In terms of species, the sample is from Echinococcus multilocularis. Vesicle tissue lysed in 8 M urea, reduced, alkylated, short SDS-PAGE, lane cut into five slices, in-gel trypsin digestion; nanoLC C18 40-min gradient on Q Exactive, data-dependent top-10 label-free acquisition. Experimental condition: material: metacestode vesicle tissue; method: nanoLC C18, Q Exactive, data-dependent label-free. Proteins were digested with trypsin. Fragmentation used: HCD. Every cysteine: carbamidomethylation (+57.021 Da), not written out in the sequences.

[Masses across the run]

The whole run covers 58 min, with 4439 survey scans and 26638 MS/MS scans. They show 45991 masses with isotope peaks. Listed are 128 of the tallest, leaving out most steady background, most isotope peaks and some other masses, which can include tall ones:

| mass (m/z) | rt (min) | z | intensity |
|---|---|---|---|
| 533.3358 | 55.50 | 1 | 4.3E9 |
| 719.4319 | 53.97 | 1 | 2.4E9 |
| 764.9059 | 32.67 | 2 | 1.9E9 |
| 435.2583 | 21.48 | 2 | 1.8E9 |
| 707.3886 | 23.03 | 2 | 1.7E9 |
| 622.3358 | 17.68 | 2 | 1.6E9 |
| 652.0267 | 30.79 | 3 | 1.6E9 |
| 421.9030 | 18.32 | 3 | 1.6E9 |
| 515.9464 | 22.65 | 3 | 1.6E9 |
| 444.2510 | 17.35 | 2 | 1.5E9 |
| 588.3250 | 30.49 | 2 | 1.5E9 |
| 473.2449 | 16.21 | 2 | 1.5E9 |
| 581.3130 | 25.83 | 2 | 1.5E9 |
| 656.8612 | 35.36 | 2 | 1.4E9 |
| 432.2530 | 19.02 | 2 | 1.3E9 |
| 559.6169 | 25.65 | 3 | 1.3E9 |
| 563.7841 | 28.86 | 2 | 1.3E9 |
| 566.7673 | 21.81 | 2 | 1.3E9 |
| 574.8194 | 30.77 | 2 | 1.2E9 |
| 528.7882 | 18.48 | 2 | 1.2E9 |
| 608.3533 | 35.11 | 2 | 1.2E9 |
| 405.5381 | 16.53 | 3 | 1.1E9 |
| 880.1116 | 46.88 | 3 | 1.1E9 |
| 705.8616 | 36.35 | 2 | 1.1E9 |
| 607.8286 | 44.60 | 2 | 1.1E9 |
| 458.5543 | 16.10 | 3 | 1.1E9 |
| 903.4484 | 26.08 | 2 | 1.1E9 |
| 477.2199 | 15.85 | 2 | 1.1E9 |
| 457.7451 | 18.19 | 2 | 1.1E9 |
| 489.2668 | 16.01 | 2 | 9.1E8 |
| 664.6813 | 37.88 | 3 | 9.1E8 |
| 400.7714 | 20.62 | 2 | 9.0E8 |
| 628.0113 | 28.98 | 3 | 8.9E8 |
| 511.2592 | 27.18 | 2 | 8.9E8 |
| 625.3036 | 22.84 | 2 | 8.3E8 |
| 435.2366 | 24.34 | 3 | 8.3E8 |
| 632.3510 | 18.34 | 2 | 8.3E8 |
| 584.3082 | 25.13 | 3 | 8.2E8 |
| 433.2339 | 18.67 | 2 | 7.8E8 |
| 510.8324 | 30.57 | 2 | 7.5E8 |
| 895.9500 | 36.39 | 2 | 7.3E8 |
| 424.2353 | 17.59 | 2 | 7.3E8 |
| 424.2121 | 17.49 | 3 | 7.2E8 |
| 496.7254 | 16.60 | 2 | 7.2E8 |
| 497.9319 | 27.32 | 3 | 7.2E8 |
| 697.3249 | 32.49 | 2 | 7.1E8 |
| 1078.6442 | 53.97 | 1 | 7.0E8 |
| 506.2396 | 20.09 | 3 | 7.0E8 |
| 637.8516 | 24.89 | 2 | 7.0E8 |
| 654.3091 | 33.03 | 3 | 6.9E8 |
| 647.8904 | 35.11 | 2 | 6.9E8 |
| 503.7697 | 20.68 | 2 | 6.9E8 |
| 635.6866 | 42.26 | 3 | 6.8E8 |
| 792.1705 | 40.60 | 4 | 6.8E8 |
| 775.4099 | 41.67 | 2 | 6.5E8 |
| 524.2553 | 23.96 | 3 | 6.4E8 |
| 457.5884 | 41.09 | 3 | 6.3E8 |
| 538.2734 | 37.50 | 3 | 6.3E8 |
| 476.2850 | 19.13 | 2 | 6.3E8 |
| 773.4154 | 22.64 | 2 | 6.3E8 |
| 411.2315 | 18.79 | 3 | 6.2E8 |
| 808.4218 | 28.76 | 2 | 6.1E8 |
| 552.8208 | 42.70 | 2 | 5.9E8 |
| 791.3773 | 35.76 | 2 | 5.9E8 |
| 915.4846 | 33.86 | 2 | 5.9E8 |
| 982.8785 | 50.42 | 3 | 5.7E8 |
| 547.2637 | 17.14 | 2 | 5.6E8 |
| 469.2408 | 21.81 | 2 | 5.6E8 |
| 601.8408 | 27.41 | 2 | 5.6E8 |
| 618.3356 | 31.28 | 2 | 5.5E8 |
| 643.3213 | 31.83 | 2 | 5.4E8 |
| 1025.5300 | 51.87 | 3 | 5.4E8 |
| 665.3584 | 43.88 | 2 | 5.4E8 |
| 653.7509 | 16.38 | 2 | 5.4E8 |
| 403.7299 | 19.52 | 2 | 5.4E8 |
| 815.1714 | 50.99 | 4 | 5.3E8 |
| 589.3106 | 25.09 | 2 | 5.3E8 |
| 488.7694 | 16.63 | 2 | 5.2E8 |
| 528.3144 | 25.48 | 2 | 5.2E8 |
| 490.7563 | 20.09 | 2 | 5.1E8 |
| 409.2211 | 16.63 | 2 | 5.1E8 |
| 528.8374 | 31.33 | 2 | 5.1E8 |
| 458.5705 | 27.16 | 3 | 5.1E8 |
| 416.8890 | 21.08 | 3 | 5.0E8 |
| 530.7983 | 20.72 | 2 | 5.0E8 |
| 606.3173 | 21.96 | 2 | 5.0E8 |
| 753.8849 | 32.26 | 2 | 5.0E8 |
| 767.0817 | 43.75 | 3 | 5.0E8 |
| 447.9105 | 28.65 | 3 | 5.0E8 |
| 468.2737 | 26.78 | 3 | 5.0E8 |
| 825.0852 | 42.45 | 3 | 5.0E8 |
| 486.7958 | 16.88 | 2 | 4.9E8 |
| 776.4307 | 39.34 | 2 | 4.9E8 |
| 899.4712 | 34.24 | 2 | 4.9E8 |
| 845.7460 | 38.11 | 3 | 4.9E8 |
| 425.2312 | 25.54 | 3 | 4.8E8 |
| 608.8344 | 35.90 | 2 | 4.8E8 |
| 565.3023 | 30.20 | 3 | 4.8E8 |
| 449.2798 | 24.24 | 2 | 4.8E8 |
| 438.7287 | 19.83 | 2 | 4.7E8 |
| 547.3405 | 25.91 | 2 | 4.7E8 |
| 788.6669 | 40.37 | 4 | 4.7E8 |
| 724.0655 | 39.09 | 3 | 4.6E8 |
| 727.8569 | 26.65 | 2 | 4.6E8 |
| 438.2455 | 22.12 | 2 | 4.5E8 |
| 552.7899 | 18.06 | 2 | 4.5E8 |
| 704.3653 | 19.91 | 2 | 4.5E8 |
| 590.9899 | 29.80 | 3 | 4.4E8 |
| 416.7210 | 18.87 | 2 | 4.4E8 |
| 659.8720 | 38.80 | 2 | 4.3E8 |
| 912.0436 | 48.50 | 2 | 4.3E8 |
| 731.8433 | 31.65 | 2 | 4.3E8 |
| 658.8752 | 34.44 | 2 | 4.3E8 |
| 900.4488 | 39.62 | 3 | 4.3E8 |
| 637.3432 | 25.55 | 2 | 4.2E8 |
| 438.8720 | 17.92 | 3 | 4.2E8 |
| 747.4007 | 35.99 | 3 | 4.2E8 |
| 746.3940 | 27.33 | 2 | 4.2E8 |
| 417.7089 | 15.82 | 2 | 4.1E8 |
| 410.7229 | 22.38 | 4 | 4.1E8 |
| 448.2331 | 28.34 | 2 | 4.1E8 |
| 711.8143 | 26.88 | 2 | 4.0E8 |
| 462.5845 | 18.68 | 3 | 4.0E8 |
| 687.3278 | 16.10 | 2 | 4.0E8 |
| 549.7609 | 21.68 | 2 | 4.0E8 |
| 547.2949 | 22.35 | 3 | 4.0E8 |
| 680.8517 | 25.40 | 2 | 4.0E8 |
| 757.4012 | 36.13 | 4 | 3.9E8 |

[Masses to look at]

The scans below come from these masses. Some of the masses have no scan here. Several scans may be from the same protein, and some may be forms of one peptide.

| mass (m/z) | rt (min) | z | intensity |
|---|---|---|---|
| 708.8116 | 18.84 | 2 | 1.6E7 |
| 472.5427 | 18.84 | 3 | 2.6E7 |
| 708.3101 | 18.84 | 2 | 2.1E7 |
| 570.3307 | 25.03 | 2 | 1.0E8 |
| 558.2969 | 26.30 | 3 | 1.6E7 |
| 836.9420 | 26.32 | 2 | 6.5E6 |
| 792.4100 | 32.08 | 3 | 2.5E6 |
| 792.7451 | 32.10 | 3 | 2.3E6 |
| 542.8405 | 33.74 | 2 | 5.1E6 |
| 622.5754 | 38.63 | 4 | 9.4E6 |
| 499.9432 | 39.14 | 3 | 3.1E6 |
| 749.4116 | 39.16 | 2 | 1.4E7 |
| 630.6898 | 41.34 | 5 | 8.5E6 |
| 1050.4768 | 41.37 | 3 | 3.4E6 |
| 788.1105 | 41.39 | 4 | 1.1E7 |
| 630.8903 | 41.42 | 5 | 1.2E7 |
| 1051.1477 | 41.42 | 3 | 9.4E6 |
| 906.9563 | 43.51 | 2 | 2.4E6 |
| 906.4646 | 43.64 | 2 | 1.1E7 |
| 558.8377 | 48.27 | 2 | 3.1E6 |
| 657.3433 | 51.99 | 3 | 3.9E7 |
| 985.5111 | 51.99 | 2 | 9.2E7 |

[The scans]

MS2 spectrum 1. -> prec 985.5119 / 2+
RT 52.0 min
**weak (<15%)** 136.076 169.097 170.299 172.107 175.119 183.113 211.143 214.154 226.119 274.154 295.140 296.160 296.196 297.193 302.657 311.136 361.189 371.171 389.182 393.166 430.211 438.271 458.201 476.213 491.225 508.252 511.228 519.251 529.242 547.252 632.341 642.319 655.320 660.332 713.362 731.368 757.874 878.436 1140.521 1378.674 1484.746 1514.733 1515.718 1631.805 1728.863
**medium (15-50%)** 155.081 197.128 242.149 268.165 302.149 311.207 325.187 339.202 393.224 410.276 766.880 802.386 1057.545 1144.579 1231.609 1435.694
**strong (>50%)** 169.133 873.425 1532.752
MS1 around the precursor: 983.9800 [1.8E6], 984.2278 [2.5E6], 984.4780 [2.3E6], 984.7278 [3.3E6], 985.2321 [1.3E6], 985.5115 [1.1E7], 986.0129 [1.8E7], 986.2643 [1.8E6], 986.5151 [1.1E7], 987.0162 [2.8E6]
Fragment ions: 175.119 y1 +R, 393.224 y3 +AF, 508.252 y4 +D, 655.320 y5 +F, 802.386 y6 +F, 873.425 y7 +A, 1057.545 y9 +AL, 1144.579 y10 +S, 1231.609 y11 +S, 1378.674 y12 +F, 1435.694 y13 +G, 1532.752 y14 +P, 766.880 y14^2, 1728.863 y16 +PV, 242.149 b3 +AGI, 339.202 b4 +P, 438.271 b5 +V, 491.225 y4-NH3, 1514.733 y14-H2O, 1515.718 y14-NH3, 757.874 y14-H2O^2, 214.154 a3, 311.207 a4, 410.276 a5, 155.081 int PG, 169.133 int PV-CO, 197.128 int PV, 211.143 int IP, 268.165 int GIP, 302.149 int PGF, 389.182 int PGFS, 476.213 int PGFSS, 547.252 int PGFSSA
Candidate sequences:
1) AGIPVPGFSSALAFFDAFR (near certain)
From: 6-phosphogluconate dehydrogenase, decarboxylating (EmuJ_000846400, A0A068Y8L0)

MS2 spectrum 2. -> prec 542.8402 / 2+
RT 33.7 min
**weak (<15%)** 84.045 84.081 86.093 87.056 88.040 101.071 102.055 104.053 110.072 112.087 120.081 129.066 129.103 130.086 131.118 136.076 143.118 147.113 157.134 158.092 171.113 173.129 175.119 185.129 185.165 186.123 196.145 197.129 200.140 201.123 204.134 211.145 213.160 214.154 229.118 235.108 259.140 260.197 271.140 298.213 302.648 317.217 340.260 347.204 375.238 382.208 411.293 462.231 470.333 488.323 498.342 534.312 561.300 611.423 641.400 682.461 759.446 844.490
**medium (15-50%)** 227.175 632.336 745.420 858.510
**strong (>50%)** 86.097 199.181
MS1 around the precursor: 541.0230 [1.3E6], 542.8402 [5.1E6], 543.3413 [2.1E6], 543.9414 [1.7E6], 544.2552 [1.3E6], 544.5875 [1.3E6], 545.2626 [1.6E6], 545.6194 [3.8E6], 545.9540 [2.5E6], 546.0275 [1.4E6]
Fragment ions: 175.119 y1 +R, 347.204 y3 +AT, 462.231 y4 +D, 561.300 y5 +V, 632.336 y6 +A, 745.420 y7 +L, 858.510 y8 +I, 227.175 b2 +LI, 340.260 b3 +I, 158.092 y1-NH3, 259.140 y2-NH3, 199.181 a2, 143.118 int AV-CO, 157.134 int LA-CO, 171.113 int AV, 185.129 int LA, 298.213 int ILA, 86.097 imm. L/I, 88.040 imm. D, 112.087 imm. R-NH3
Candidate sequences:
1) LIILAVDATR (near certain)
From: Thioredoxin fold (A0A068YAD8)
Further peaks fit a co-eluting peptide: VGNMAILPLR, charge 2, m/z 542.32; its peaks: 271.140 b3, 498.342 y4, 611.423 y5, 682.461 y6

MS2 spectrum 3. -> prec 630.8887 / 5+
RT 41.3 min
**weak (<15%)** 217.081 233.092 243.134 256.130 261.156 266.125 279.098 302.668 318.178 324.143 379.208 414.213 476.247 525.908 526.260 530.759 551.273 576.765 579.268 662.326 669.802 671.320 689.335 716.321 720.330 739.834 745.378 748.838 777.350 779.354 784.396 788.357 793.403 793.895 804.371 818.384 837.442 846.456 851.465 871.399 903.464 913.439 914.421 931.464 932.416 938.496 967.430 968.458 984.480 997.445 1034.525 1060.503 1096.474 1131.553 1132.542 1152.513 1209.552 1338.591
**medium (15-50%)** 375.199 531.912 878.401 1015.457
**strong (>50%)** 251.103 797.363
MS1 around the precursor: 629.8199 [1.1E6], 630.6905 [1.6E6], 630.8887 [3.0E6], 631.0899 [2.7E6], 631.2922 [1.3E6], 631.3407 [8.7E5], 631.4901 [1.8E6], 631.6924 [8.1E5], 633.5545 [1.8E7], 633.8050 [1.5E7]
Fragment ions: 261.156 y3 +GGK, 318.178 y4 +G, 375.199 y5 +G, 476.247 y6 +T, 662.326 y7 +W, 777.350 y8 +D, 878.401 y9 +T, 1015.457 y10 +H, 1152.513 y11 +H, 576.765 y11^2, 720.330 y13^2 +TW, 748.838 y14^2 +G, 797.363 y15^2 +P, 531.912 y15^3, 279.098 b2 +DY, 804.371 b7, 967.430 b8 +Y, 1096.474 b9 +E, 1209.552 b10 +L, 1338.591 b11 +E, 669.802 b11^2, 997.445 y10-H2O, 739.834 y14-H2O^2, 788.357 y15-H2O^2, 818.384 b14-H2O^2, 251.103 a2, 217.081 int TD, 243.134 int EL, 256.130 int PGT, 266.125 int GAH, 324.143 int WH, 379.208 int GAHL, 414.213 int HLY, 579.268 int PGTWH, 716.321 int PGTWHH
Candidate sequences:
1) DYFGAHLYELEAFPGTWHHTDWTGGGGK with an M+1 precursor (near certain)
From: 6-phosphogluconate dehydrogenase, decarboxylating (EmuJ_000846400, A0A068Y8L0)

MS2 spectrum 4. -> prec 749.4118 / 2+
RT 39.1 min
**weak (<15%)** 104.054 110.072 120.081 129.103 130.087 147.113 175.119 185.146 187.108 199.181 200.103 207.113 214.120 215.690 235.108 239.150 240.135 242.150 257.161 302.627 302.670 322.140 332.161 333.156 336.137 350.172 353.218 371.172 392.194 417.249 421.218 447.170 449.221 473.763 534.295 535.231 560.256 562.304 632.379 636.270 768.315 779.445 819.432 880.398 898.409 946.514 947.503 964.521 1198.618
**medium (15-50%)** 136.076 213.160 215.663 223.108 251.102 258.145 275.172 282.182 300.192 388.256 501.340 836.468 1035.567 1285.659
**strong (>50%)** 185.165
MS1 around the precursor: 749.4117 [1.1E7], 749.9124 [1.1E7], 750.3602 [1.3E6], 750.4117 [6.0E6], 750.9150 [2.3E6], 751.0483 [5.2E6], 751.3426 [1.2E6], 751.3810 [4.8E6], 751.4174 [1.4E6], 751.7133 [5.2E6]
Fragment ions: 147.113 y1 +K, 275.172 y2 +Q, 388.256 y3 +L, 501.340 y4 +L, 632.379 y5 +M, 779.445 y6 +F, 836.468 y7 +G, 964.521 y8 +Q, 1035.567 y9 +A, 1198.618 y10 +Y, 1285.659 y11 +S, 213.160 b2 +IV, 300.192 b3 +S, 534.295 b5 +YA, 129.103 y1-H2O, 130.087 y1-NH3, 257.161 y2-H2O, 258.145 y2-NH3, 947.503 y8-NH3, 282.182 b3-H2O, 185.165 a2, 187.108 int VS, 200.103 int AQ, 207.113 int YA-CO, 223.108 int SY-CO, 235.108 int YA, 242.150 int LQ, 251.102 int SY, 322.140 int SYA, 332.161 int VSY-H2O, 333.156 int QGF, 336.137 int GFM, 350.172 int VSY, 449.221 int GFML, 104.054 imm. M, 120.081 imm. F, 136.076 imm. Y
Candidate sequences:
1) IVSYAQGFMLLQK (near certain)
From: 6-phosphogluconate dehydrogenase, decarboxylating (EmuJ_000846400, A0A068Y8L0)

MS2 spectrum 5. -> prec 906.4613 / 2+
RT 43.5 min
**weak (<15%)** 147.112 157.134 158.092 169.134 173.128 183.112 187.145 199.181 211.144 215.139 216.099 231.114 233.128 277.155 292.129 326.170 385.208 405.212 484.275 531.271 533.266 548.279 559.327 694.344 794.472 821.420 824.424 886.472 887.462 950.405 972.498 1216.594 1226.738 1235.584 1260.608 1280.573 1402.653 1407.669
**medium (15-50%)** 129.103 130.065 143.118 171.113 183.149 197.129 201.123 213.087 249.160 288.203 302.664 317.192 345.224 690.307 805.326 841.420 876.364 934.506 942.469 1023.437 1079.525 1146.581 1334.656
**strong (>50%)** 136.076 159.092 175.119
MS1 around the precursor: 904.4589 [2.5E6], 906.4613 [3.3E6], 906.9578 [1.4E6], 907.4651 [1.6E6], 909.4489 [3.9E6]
Fragment ions: 175.119 y1 +R, 345.224 y3 +AV, 559.327 y5 +VD, 821.420 y7 +FD, 934.506 y8 +L, 1146.581 y10 +PD, 1260.608 y11 +N, 1407.669 y12 +F, 277.155 b2 +LY, 405.212 b3 +Q, 158.092 y1-NH3, 1235.584 b10-H2O, 1334.656 b11-H2O, 249.160 a2, 326.170 int PDL, 385.208 int VDAV, 136.076 imm. Y
Candidate sequences:
1) LYQFNPDLFDVDAVR (very likely)
From: Eukaryotic translation initiation factor 3 subunit K (EmuJ_000532000, A0A068Y4E3)

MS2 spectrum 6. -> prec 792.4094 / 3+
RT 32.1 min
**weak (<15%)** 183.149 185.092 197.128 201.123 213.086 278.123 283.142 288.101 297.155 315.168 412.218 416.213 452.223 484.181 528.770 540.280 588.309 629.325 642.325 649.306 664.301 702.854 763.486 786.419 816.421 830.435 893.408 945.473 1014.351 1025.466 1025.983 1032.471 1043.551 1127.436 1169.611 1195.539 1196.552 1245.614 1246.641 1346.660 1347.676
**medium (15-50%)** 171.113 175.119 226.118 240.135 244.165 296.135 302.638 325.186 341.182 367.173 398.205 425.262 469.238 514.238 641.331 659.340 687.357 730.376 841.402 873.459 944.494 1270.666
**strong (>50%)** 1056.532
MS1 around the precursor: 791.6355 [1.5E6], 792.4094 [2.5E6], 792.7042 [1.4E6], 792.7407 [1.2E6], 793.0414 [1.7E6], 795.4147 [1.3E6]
Fragment ions: 659.340 y6, 730.376 y7 +A, 296.135 b3 +SAH, 367.173 b4 +A, 514.238 b5 +F, 642.325 b6 +K, 629.325 b12^2, 702.854 b13^2 +F, 641.331 y6-H2O, 841.402 y8-NH3, 278.123 b3-H2O, 786.419 p-H2O^3
Candidate sequences:
1) SAHAFKPSVGQFFIQAPDKQTA (very likely)
From: Eukaryotic translation initiation factor 3 subunit K (EmuJ_000532000, A0A068Y4E3)

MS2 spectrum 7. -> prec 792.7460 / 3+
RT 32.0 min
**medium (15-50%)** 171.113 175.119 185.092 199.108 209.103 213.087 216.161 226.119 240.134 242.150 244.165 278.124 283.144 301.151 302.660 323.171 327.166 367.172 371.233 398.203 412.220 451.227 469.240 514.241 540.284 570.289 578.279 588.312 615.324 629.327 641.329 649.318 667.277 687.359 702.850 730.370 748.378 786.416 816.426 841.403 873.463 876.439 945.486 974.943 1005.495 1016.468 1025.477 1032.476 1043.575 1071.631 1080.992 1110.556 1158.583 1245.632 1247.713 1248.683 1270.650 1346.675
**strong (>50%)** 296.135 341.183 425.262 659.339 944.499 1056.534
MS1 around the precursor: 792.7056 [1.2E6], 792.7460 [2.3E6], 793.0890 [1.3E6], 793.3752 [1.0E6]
Fragment ions: 659.339 y6, 730.370 y7 +A, 296.135 b3 +SAH, 367.172 b4 +A, 514.241 b5 +F, 1110.556 b11, 629.327 b12^2 +F, 702.850 b13^2 +F, 301.151 y3-H2O, 641.329 y6-H2O, 841.403 y8-NH3, 278.124 b3-H2O, 786.416 p-H2O^3, 341.183 int PDK, 412.220 int APDK, 469.240 int PDKQ, 570.289 int PDKQT
Candidate sequences:
1) SAHAFKPSVGQFFIQAPDKQTA with an M+1 precursor (very likely)
From: Eukaryotic translation initiation factor 3 subunit K (EmuJ_000532000, A0A068Y4E3)

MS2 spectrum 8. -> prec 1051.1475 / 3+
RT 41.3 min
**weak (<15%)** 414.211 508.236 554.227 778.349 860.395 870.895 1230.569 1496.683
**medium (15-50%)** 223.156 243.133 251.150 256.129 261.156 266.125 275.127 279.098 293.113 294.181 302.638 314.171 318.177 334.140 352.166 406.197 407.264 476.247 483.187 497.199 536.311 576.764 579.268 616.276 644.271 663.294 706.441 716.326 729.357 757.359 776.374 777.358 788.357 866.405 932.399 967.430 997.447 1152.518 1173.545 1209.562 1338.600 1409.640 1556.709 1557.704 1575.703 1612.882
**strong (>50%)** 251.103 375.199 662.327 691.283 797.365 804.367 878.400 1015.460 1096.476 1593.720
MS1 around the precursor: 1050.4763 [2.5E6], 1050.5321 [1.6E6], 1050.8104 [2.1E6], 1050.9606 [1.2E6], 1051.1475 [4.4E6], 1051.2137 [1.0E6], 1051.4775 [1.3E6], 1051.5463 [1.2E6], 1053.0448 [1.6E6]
Fragment ions: 261.156 y3 +GGK, 318.177 y4 +G, 375.199 y5 +G, 476.247 y6 +T, 662.327 y7 +W, 777.358 y8 +D, 878.400 y9 +T, 1015.460 y10 +H, 508.236 y10^2, 1152.518 y11 +H, 576.764 y11^2, 1593.720 y15, 797.365 y15^2, 870.895 y16^2 +F, 1173.545 y21^2, 279.098 b2 +DY, 483.187 b4 +FG, 554.227 b5 +A, 691.283 b6 +H, 804.367 b7 +L, 967.430 b8 +Y, 1096.476 b9 +E, 1209.562 b10 +L, 1338.600 b11 +E, 1409.640 b12 +A, 1556.709 b13 +F, 860.395 y9-H2O, 997.447 y10-H2O, 1575.703 y15-H2O, 788.357 y15-H2O^2, 251.103 a2, 663.294 a6, 776.374 a7, 223.156 int HL-CO, 243.133 int EL, 251.150 int HL, 256.129 int PGT, 266.125 int GAH, 275.127 int HH, 293.113 int YE, 314.171 int LEA, 406.197 int LYE, 414.211 int HLY, 579.268 int PGTWH, 716.326 int PGTWHH, 1557.704 b13 13C
Candidate sequences:
1) DYFGAHLYELEAFPGTWHHTDWTGGGGK with an M+2 precursor (near certain)
From: 6-phosphogluconate dehydrogenase, decarboxylating (EmuJ_000846400, A0A068Y8L0)

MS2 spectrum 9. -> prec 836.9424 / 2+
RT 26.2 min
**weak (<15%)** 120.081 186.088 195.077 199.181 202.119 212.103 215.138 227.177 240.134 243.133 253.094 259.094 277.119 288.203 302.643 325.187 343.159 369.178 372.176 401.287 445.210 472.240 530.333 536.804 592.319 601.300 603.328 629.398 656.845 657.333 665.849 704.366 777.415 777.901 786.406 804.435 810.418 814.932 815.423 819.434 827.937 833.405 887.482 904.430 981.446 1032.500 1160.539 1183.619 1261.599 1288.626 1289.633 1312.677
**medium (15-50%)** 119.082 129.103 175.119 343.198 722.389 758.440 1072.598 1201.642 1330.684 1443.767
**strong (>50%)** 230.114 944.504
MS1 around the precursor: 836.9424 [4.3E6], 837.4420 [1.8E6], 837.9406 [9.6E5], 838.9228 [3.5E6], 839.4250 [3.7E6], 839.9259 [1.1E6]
Fragment ions: 175.119 y1 +R, 288.203 y2 +I, 401.287 y3 +L, 530.333 y4 +E, 629.398 y5 +V, 758.440 y6 +E, 887.482 y7 +E, 944.504 y8 +G, 1072.598 y9 +K, 536.804 y9^2, 1201.642 y10 +E, 1330.684 y11 +E, 665.849 y11^2, 1443.767 y12 +L, 722.389 y12^2, 230.114 b2 +TQ, 343.198 b3 +L, 472.240 b4 +E, 786.406 b7 +EKG, 592.319 y10-H2O^2, 1312.677 y11-H2O, 656.845 y11-H2O^2, 657.333 y11-NH3^2, 777.415 y13-H2O^2, 777.901 y13-NH3^2, 212.103 b2-H2O, 325.187 b3-H2O, 202.119 a2, 827.937 p-H2O^2, 199.181 int LI-CO, 215.138 int LE-CO, 227.177 int LI, 243.133 int LE, 259.094 int EE, 372.176 int LEE
Candidate sequences:
1) TQLEEKGEEVELIR (near certain)
From: 6-phosphogluconate dehydrogenase, decarboxylating (EmuJ_000846400, A0A068Y8L0)

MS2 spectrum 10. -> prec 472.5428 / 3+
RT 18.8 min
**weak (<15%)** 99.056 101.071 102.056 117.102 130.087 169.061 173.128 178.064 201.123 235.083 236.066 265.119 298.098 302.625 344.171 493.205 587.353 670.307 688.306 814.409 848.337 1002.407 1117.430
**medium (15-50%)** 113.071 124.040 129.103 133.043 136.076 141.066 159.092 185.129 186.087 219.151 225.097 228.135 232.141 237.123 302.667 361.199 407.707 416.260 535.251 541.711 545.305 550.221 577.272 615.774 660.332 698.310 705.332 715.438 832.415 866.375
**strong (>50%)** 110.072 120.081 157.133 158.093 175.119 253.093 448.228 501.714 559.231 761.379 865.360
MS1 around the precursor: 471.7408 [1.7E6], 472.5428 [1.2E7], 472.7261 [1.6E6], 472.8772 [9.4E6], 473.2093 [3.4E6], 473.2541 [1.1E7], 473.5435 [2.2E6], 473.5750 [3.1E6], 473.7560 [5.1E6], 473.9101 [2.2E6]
Fragment ions: 175.119 y1 +R, 361.199 y2 +W, 448.228 y3 +S, 577.272 y4 +E, 705.332 y5 +Q, 865.360 y6 +C, 1002.407 y7 +H, 501.714 y7^2, 1117.430 y8 +D, 559.231 y8^2, 615.774 y9^2 +I, 186.087 b2 +NA, 344.171 y2-NH3, 688.306 y5-NH3, 848.337 y6-NH3, 493.205 y7-NH3^2, 550.221 y8-H2O^2, 169.061 b2-NH3, 158.093 a2, 157.133 int AI-CO, 185.129 int AI, 225.097 int DH-CO, 253.093 int DH, 298.098 int HC, 101.071 imm. Q, 102.056 imm. E, 110.072 imm. H, 133.043 imm. C(cam), 159.092 imm. W
Candidate sequences:
1) NAIDHCQESWR (near certain)
From: 6-phosphogluconate dehydrogenase, decarboxylating (EmuJ_000846400, A0A068Y8L0)

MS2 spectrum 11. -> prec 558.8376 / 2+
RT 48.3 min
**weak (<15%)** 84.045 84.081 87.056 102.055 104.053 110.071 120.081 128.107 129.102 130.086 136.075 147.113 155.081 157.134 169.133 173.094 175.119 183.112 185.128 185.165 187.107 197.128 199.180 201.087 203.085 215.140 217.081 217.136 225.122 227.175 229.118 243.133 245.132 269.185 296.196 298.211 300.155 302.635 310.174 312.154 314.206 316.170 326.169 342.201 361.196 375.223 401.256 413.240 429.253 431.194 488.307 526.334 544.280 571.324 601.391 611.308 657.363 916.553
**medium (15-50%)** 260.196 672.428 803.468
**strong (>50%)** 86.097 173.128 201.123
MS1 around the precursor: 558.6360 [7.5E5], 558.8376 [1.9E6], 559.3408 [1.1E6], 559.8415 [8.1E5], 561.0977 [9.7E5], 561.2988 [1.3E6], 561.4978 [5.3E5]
Fragment ions: 147.113 y1 +K, 260.196 y2 +I, 375.223 y3 +D, 488.307 y4 +L, 601.391 y5 +L, 672.428 y6 +A, 803.468 y7 +M, 916.553 y8 +L, 201.123 b2 +SL, 314.206 b3 +L, 129.102 y1-H2O, 130.086 y1-NH3, 183.112 b2-H2O, 296.196 b3-H2O, 173.128 a2, 157.134 int AL-CO, 185.128 int AL, 199.180 int LL-CO, 203.085 int MA, 217.136 int LM-CO, 227.175 int LL, 229.118 int LD, 245.132 int LM, 298.211 int ALL, 316.170 int LMA, 342.201 int LLD, 413.240 int ALLD, 429.253 int LLMA, 84.081 imm. K-NH3, 86.097 imm. L/I, 104.053 imm. M
Candidate sequences:
1) SLLMALLDIK (near certain)
From: Eukaryotic translation initiation factor 3 subunit K (EmuJ_000532000, A0A068Y4E3)

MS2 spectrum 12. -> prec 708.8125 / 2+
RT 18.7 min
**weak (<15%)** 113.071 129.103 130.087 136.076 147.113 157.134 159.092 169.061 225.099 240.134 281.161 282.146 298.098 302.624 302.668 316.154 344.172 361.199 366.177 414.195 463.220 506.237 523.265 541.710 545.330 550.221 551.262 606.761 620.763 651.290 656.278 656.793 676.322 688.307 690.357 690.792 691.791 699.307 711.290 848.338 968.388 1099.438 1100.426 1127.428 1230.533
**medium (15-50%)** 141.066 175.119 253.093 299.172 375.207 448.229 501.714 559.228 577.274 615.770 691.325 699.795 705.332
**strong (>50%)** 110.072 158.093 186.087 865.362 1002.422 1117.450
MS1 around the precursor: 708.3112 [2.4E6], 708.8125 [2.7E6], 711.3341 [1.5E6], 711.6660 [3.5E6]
Fragment ions: 175.119 y1 +R, 361.199 y2 +W, 448.229 y3 +S, 577.274 y4 +E, 705.332 y5 +Q, 865.362 y6 +C, 1002.422 y7 +H, 501.714 y7^2, 1117.450 y8 +D, 559.228 y8^2, 1230.533 y9 +I, 615.770 y9^2, 651.290 y10^2 +A, 186.087 b2 +NA, 299.172 b3 +I, 414.195 b4 +D, 551.262 b5 +H, 711.290 b6 +C, 968.388 b8 +QE, 344.172 y2-NH3, 688.307 y5-NH3, 848.338 y6-NH3, 1099.438 y8-H2O, 1100.426 y8-NH3, 550.221 y8-H2O^2, 606.761 y9-H2O^2, 169.061 b2-NH3, 281.161 b3-H2O, 282.146 b3-NH3, 158.093 a2, 523.265 a5, 699.307 p-H2O^2, 699.795 p-NH3^2, 225.099 int DH-CO, 253.093 int DH, 298.098 int HC, 366.177 int IDH, 110.072 imm. H, 159.092 imm. W
Candidate sequences:
1) NAIDHCQESWR with an M+1 precursor (near certain)
From: 6-phosphogluconate dehydrogenase, decarboxylating (EmuJ_000846400, A0A068Y8L0)

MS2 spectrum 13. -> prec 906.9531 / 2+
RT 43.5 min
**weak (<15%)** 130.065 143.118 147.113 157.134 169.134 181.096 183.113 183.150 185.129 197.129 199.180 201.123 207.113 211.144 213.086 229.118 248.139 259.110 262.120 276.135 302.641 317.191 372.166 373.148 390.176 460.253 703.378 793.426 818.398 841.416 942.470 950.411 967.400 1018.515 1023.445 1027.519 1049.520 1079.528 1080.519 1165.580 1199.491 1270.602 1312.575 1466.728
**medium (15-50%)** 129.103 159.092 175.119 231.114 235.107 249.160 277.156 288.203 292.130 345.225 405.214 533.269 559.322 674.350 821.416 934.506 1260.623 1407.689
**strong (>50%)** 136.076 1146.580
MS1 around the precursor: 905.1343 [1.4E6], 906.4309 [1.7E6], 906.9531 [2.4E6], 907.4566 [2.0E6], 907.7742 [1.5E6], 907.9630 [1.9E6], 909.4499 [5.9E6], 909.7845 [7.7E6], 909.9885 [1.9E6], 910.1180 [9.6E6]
Fragment ions: 175.119 y1 +R, 345.225 y3 +AV, 460.253 y4 +D, 559.322 y5 +V, 674.350 y6 +D, 821.416 y7 +F, 934.506 y8 +L, 1049.520 y9 +D, 1146.580 y10 +P, 1260.623 y11 +N, 1407.689 y12 +F, 277.156 b2 +LY, 405.214 b3 +Q, 249.160 a2, 201.123 int DL-CO, 213.086 int PD, 229.118 int DL, 248.139 int QF-CO, 262.120 int FN, 276.135 int QF, 292.130 int YQ, 390.176 int QFN, 136.076 imm. Y
Candidate sequences:
1) LYQFNPDLFDVDAVR with an M+1 precursor (near certain)
From: Eukaryotic translation initiation factor 3 subunit K (EmuJ_000532000, A0A068Y4E3)

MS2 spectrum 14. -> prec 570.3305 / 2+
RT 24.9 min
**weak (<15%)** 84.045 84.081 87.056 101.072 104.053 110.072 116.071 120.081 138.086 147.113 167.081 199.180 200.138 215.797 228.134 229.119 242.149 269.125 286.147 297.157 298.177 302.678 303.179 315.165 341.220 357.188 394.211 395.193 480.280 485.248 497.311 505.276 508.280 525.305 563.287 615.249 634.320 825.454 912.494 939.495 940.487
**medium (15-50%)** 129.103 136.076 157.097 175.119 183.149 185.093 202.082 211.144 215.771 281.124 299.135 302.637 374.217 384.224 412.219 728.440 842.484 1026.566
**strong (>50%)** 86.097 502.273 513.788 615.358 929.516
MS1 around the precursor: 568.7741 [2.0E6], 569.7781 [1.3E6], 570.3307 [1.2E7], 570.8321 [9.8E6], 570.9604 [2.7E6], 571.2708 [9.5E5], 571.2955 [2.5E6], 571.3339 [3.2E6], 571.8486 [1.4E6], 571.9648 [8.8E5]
Fragment ions: 175.119 y1 +R, 303.179 y2 +Q, 374.217 y3 +A, 502.273 y4 +Q, 615.358 y5 +I, 728.440 y6 +L, 842.484 y7 +N, 929.516 y8 +S, 1026.566 y9 +P, 513.788 y9^2, 211.144 b2 +LP, 298.177 b3 +S, 412.219 b4 +N, 525.305 b5 +L, 357.188 y3-NH3, 485.248 y4-NH3, 825.454 y7-NH3, 912.494 y8-NH3, 505.276 y9-NH3^2, 394.211 b4-H2O, 395.193 b4-NH3, 508.280 b5-NH3, 183.149 a2, 384.224 a4, 497.311 a5, 157.097 int PS-CO, 167.081 int PS-H2O, 185.093 int PS, 200.138 int NL-CO, 202.082 int SN, 228.134 int NL, 242.149 int IQ, 281.124 int PSN-H2O, 297.157 int SNL-H2O, 299.135 int PSN, 315.165 int SNL, 341.220 int NLI, 84.045 imm. Q-NH3, 86.097 imm. L/I, 87.056 imm. N, 101.072 imm. Q
Candidate sequences:
1) LPSNLIQAQR (near certain)
From: 6-phosphogluconate dehydrogenase, decarboxylating (EmuJ_000846400, A0A068Y8L0)

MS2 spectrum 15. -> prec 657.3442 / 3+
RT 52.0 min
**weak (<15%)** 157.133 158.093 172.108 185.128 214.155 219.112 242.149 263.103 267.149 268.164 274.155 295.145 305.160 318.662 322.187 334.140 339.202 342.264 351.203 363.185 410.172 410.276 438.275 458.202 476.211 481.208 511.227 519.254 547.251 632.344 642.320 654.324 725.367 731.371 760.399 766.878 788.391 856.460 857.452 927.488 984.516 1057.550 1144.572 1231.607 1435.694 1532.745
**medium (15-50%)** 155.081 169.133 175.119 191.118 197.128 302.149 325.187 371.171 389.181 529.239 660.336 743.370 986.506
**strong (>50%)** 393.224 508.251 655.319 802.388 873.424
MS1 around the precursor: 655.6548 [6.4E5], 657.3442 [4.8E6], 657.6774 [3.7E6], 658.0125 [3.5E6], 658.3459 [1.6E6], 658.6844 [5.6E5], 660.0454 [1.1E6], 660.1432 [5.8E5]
The same neutral mass as scan 1, in a different charge state and at about the same time. Recurring here: scan 1's y6, y7, y9, y10, y11, y13, y14 and y14^2.
Fragment ions: 175.119 y1 +R, 322.187 y2 +F, 393.224 y3 +A, 508.251 y4 +D, 655.319 y5 +F, 802.388 y6 +F, 873.424 y7 +A, 986.506 y8 +L, 1057.550 y9 +A, 1144.572 y10 +S, 1231.607 y11 +S, 1435.694 y13 +GF, 1532.745 y14 +P, 766.878 y14^2, 242.149 b3 +AGI, 339.202 b4 +P, 438.275 b5 +V, 984.516 b11, 158.093 y1-NH3, 305.160 y2-NH3, 214.155 a3, 410.276 a5, 155.081 int PG, 157.133 int AL-CO, 169.133 int PV-CO, 185.128 int AL, 191.118 int AF-CO, 197.128 int PV, 219.112 int AF, 263.103 int FD, 267.149 int FF-CO, 268.164 int GIP, 295.145 int FF, 302.149 int PGF, 334.140 int FDA, 351.203 int PVPG, 389.181 int PGFS, 410.172 int FFD, 476.211 int PGFSS, 481.208 int AFFD, 547.251 int PGFSSA
Candidate sequences:
1) AGIPVPGFSSALAFFDAFR (near certain)
From: 6-phosphogluconate dehydrogenase, decarboxylating (EmuJ_000846400, A0A068Y8L0)

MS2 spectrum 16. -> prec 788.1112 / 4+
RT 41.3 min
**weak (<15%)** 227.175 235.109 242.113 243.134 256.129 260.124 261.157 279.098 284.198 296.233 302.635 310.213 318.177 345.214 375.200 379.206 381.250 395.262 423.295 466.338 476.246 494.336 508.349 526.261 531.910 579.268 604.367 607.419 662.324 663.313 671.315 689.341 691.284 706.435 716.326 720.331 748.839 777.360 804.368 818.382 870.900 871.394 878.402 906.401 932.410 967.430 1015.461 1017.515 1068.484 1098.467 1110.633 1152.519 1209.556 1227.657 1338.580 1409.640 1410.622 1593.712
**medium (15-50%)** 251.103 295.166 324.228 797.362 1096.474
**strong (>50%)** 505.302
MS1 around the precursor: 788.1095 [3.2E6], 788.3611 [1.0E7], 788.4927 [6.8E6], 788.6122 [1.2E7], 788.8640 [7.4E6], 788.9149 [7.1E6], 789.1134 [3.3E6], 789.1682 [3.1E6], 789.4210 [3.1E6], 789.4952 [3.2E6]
Fragment ions: 261.157 y3 +GGK, 318.177 y4 +G, 375.200 y5 +G, 476.246 y6 +T, 662.324 y7 +W, 777.360 y8 +D, 878.402 y9 +T, 1015.461 y10 +H, 1152.519 y11 +H, 720.331 y13^2 +TW, 748.839 y14^2 +G, 1593.712 y15 +P, 797.362 y15^2, 531.910 y15^3, 870.900 y16^2 +F, 279.098 b2 +DY, 691.284 b6, 804.368 b7 +L, 967.430 b8 +Y, 1096.474 b9 +E, 1209.556 b10 +L, 1409.640 b12 +EA, 818.382 b14-H2O^2, 251.103 a2, 1068.484 a9, 256.129 int PGT, 379.206 int GAHL, 579.268 int PGTWH, 716.326 int PGTWHH
Candidate sequences:
1) DYFGAHLYELEAFPGTWHHTDWTGGGGK (near certain)
From: 6-phosphogluconate dehydrogenase, decarboxylating (EmuJ_000846400, A0A068Y8L0)

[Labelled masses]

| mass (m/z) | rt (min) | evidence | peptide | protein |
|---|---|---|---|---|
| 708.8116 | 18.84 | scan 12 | NAIDHCQESWR with an M+1 precursor | 6-phosphogluconate dehydrogenase, decarboxylating (A0A068Y8L0) |
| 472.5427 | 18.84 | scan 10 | NAIDHCQESWR | 6-phosphogluconate dehydrogenase, decarboxylating (A0A068Y8L0) |
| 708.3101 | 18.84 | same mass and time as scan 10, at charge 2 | NAIDHCQESWR | 6-phosphogluconate dehydrogenase, decarboxylating (A0A068Y8L0) |
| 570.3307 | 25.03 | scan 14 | LPSNLIQAQR | 6-phosphogluconate dehydrogenase, decarboxylating (A0A068Y8L0) |
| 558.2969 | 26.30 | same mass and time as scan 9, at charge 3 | TQLEEKGEEVELIR | 6-phosphogluconate dehydrogenase, decarboxylating (A0A068Y8L0) |
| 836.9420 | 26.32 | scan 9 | TQLEEKGEEVELIR | 6-phosphogluconate dehydrogenase, decarboxylating (A0A068Y8L0) |
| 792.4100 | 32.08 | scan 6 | SAHAFKPSVGQFFIQAPDKQTA | Eukaryotic translation initiation factor 3 subunit K (A0A068Y4E3) |
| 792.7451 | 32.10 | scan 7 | SAHAFKPSVGQFFIQAPDKQTA with an M+1 precursor | Eukaryotic translation initiation factor 3 subunit K (A0A068Y4E3) |
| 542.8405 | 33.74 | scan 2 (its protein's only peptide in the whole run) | LIILAVDATR | Thioredoxin fold (A0A068YAD8) (rests on one peptide) |
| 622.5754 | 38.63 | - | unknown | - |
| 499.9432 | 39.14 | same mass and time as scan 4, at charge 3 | IVSYAQGFMLLQK | 6-phosphogluconate dehydrogenase, decarboxylating (A0A068Y8L0) |
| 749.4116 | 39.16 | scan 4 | IVSYAQGFMLLQK | 6-phosphogluconate dehydrogenase, decarboxylating (A0A068Y8L0) |
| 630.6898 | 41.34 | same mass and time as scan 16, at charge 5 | DYFGAHLYELEAFPGTWHHTDWTGGGGK | 6-phosphogluconate dehydrogenase, decarboxylating (A0A068Y8L0) |
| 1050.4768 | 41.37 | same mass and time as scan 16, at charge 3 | DYFGAHLYELEAFPGTWHHTDWTGGGGK | 6-phosphogluconate dehydrogenase, decarboxylating (A0A068Y8L0) |
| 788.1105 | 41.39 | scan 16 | DYFGAHLYELEAFPGTWHHTDWTGGGGK | 6-phosphogluconate dehydrogenase, decarboxylating (A0A068Y8L0) |
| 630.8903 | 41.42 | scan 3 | DYFGAHLYELEAFPGTWHHTDWTGGGGK with an M+1 precursor | 6-phosphogluconate dehydrogenase, decarboxylating (A0A068Y8L0) |
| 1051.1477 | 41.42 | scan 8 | DYFGAHLYELEAFPGTWHHTDWTGGGGK with an M+2 precursor | 6-phosphogluconate dehydrogenase, decarboxylating (A0A068Y8L0) |
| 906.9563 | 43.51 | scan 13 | LYQFNPDLFDVDAVR with an M+1 precursor | Eukaryotic translation initiation factor 3 subunit K (A0A068Y4E3) |
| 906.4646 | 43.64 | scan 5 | LYQFNPDLFDVDAVR | Eukaryotic translation initiation factor 3 subunit K (A0A068Y4E3) |
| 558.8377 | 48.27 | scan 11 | SLLMALLDIK | Eukaryotic translation initiation factor 3 subunit K (A0A068Y4E3) |
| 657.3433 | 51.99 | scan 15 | AGIPVPGFSSALAFFDAFR | 6-phosphogluconate dehydrogenase, decarboxylating (A0A068Y8L0) |
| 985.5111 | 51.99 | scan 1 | AGIPVPGFSSALAFFDAFR | 6-phosphogluconate dehydrogenase, decarboxylating (A0A068Y8L0) |

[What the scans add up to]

- Scans 1, 3, 4, 8, 9, 10, 12, 14, 15 and 16: 6 peptides of 6-phosphogluconate dehydrogenase, decarboxylating (EmuJ_000846400, A0A068Y8L0). These scans cover residues 321-334, 342-354, 407-417, 426-444 and 448-485 of its 493 residues.
- Scans 5, 6, 7, 11 and 13: 3 peptides of Eukaryotic translation initiation factor 3 subunit K (EmuJ_000532000, A0A068Y4E3). These scans cover residues 52-66, 155-164 and 223-244 of its 244 residues.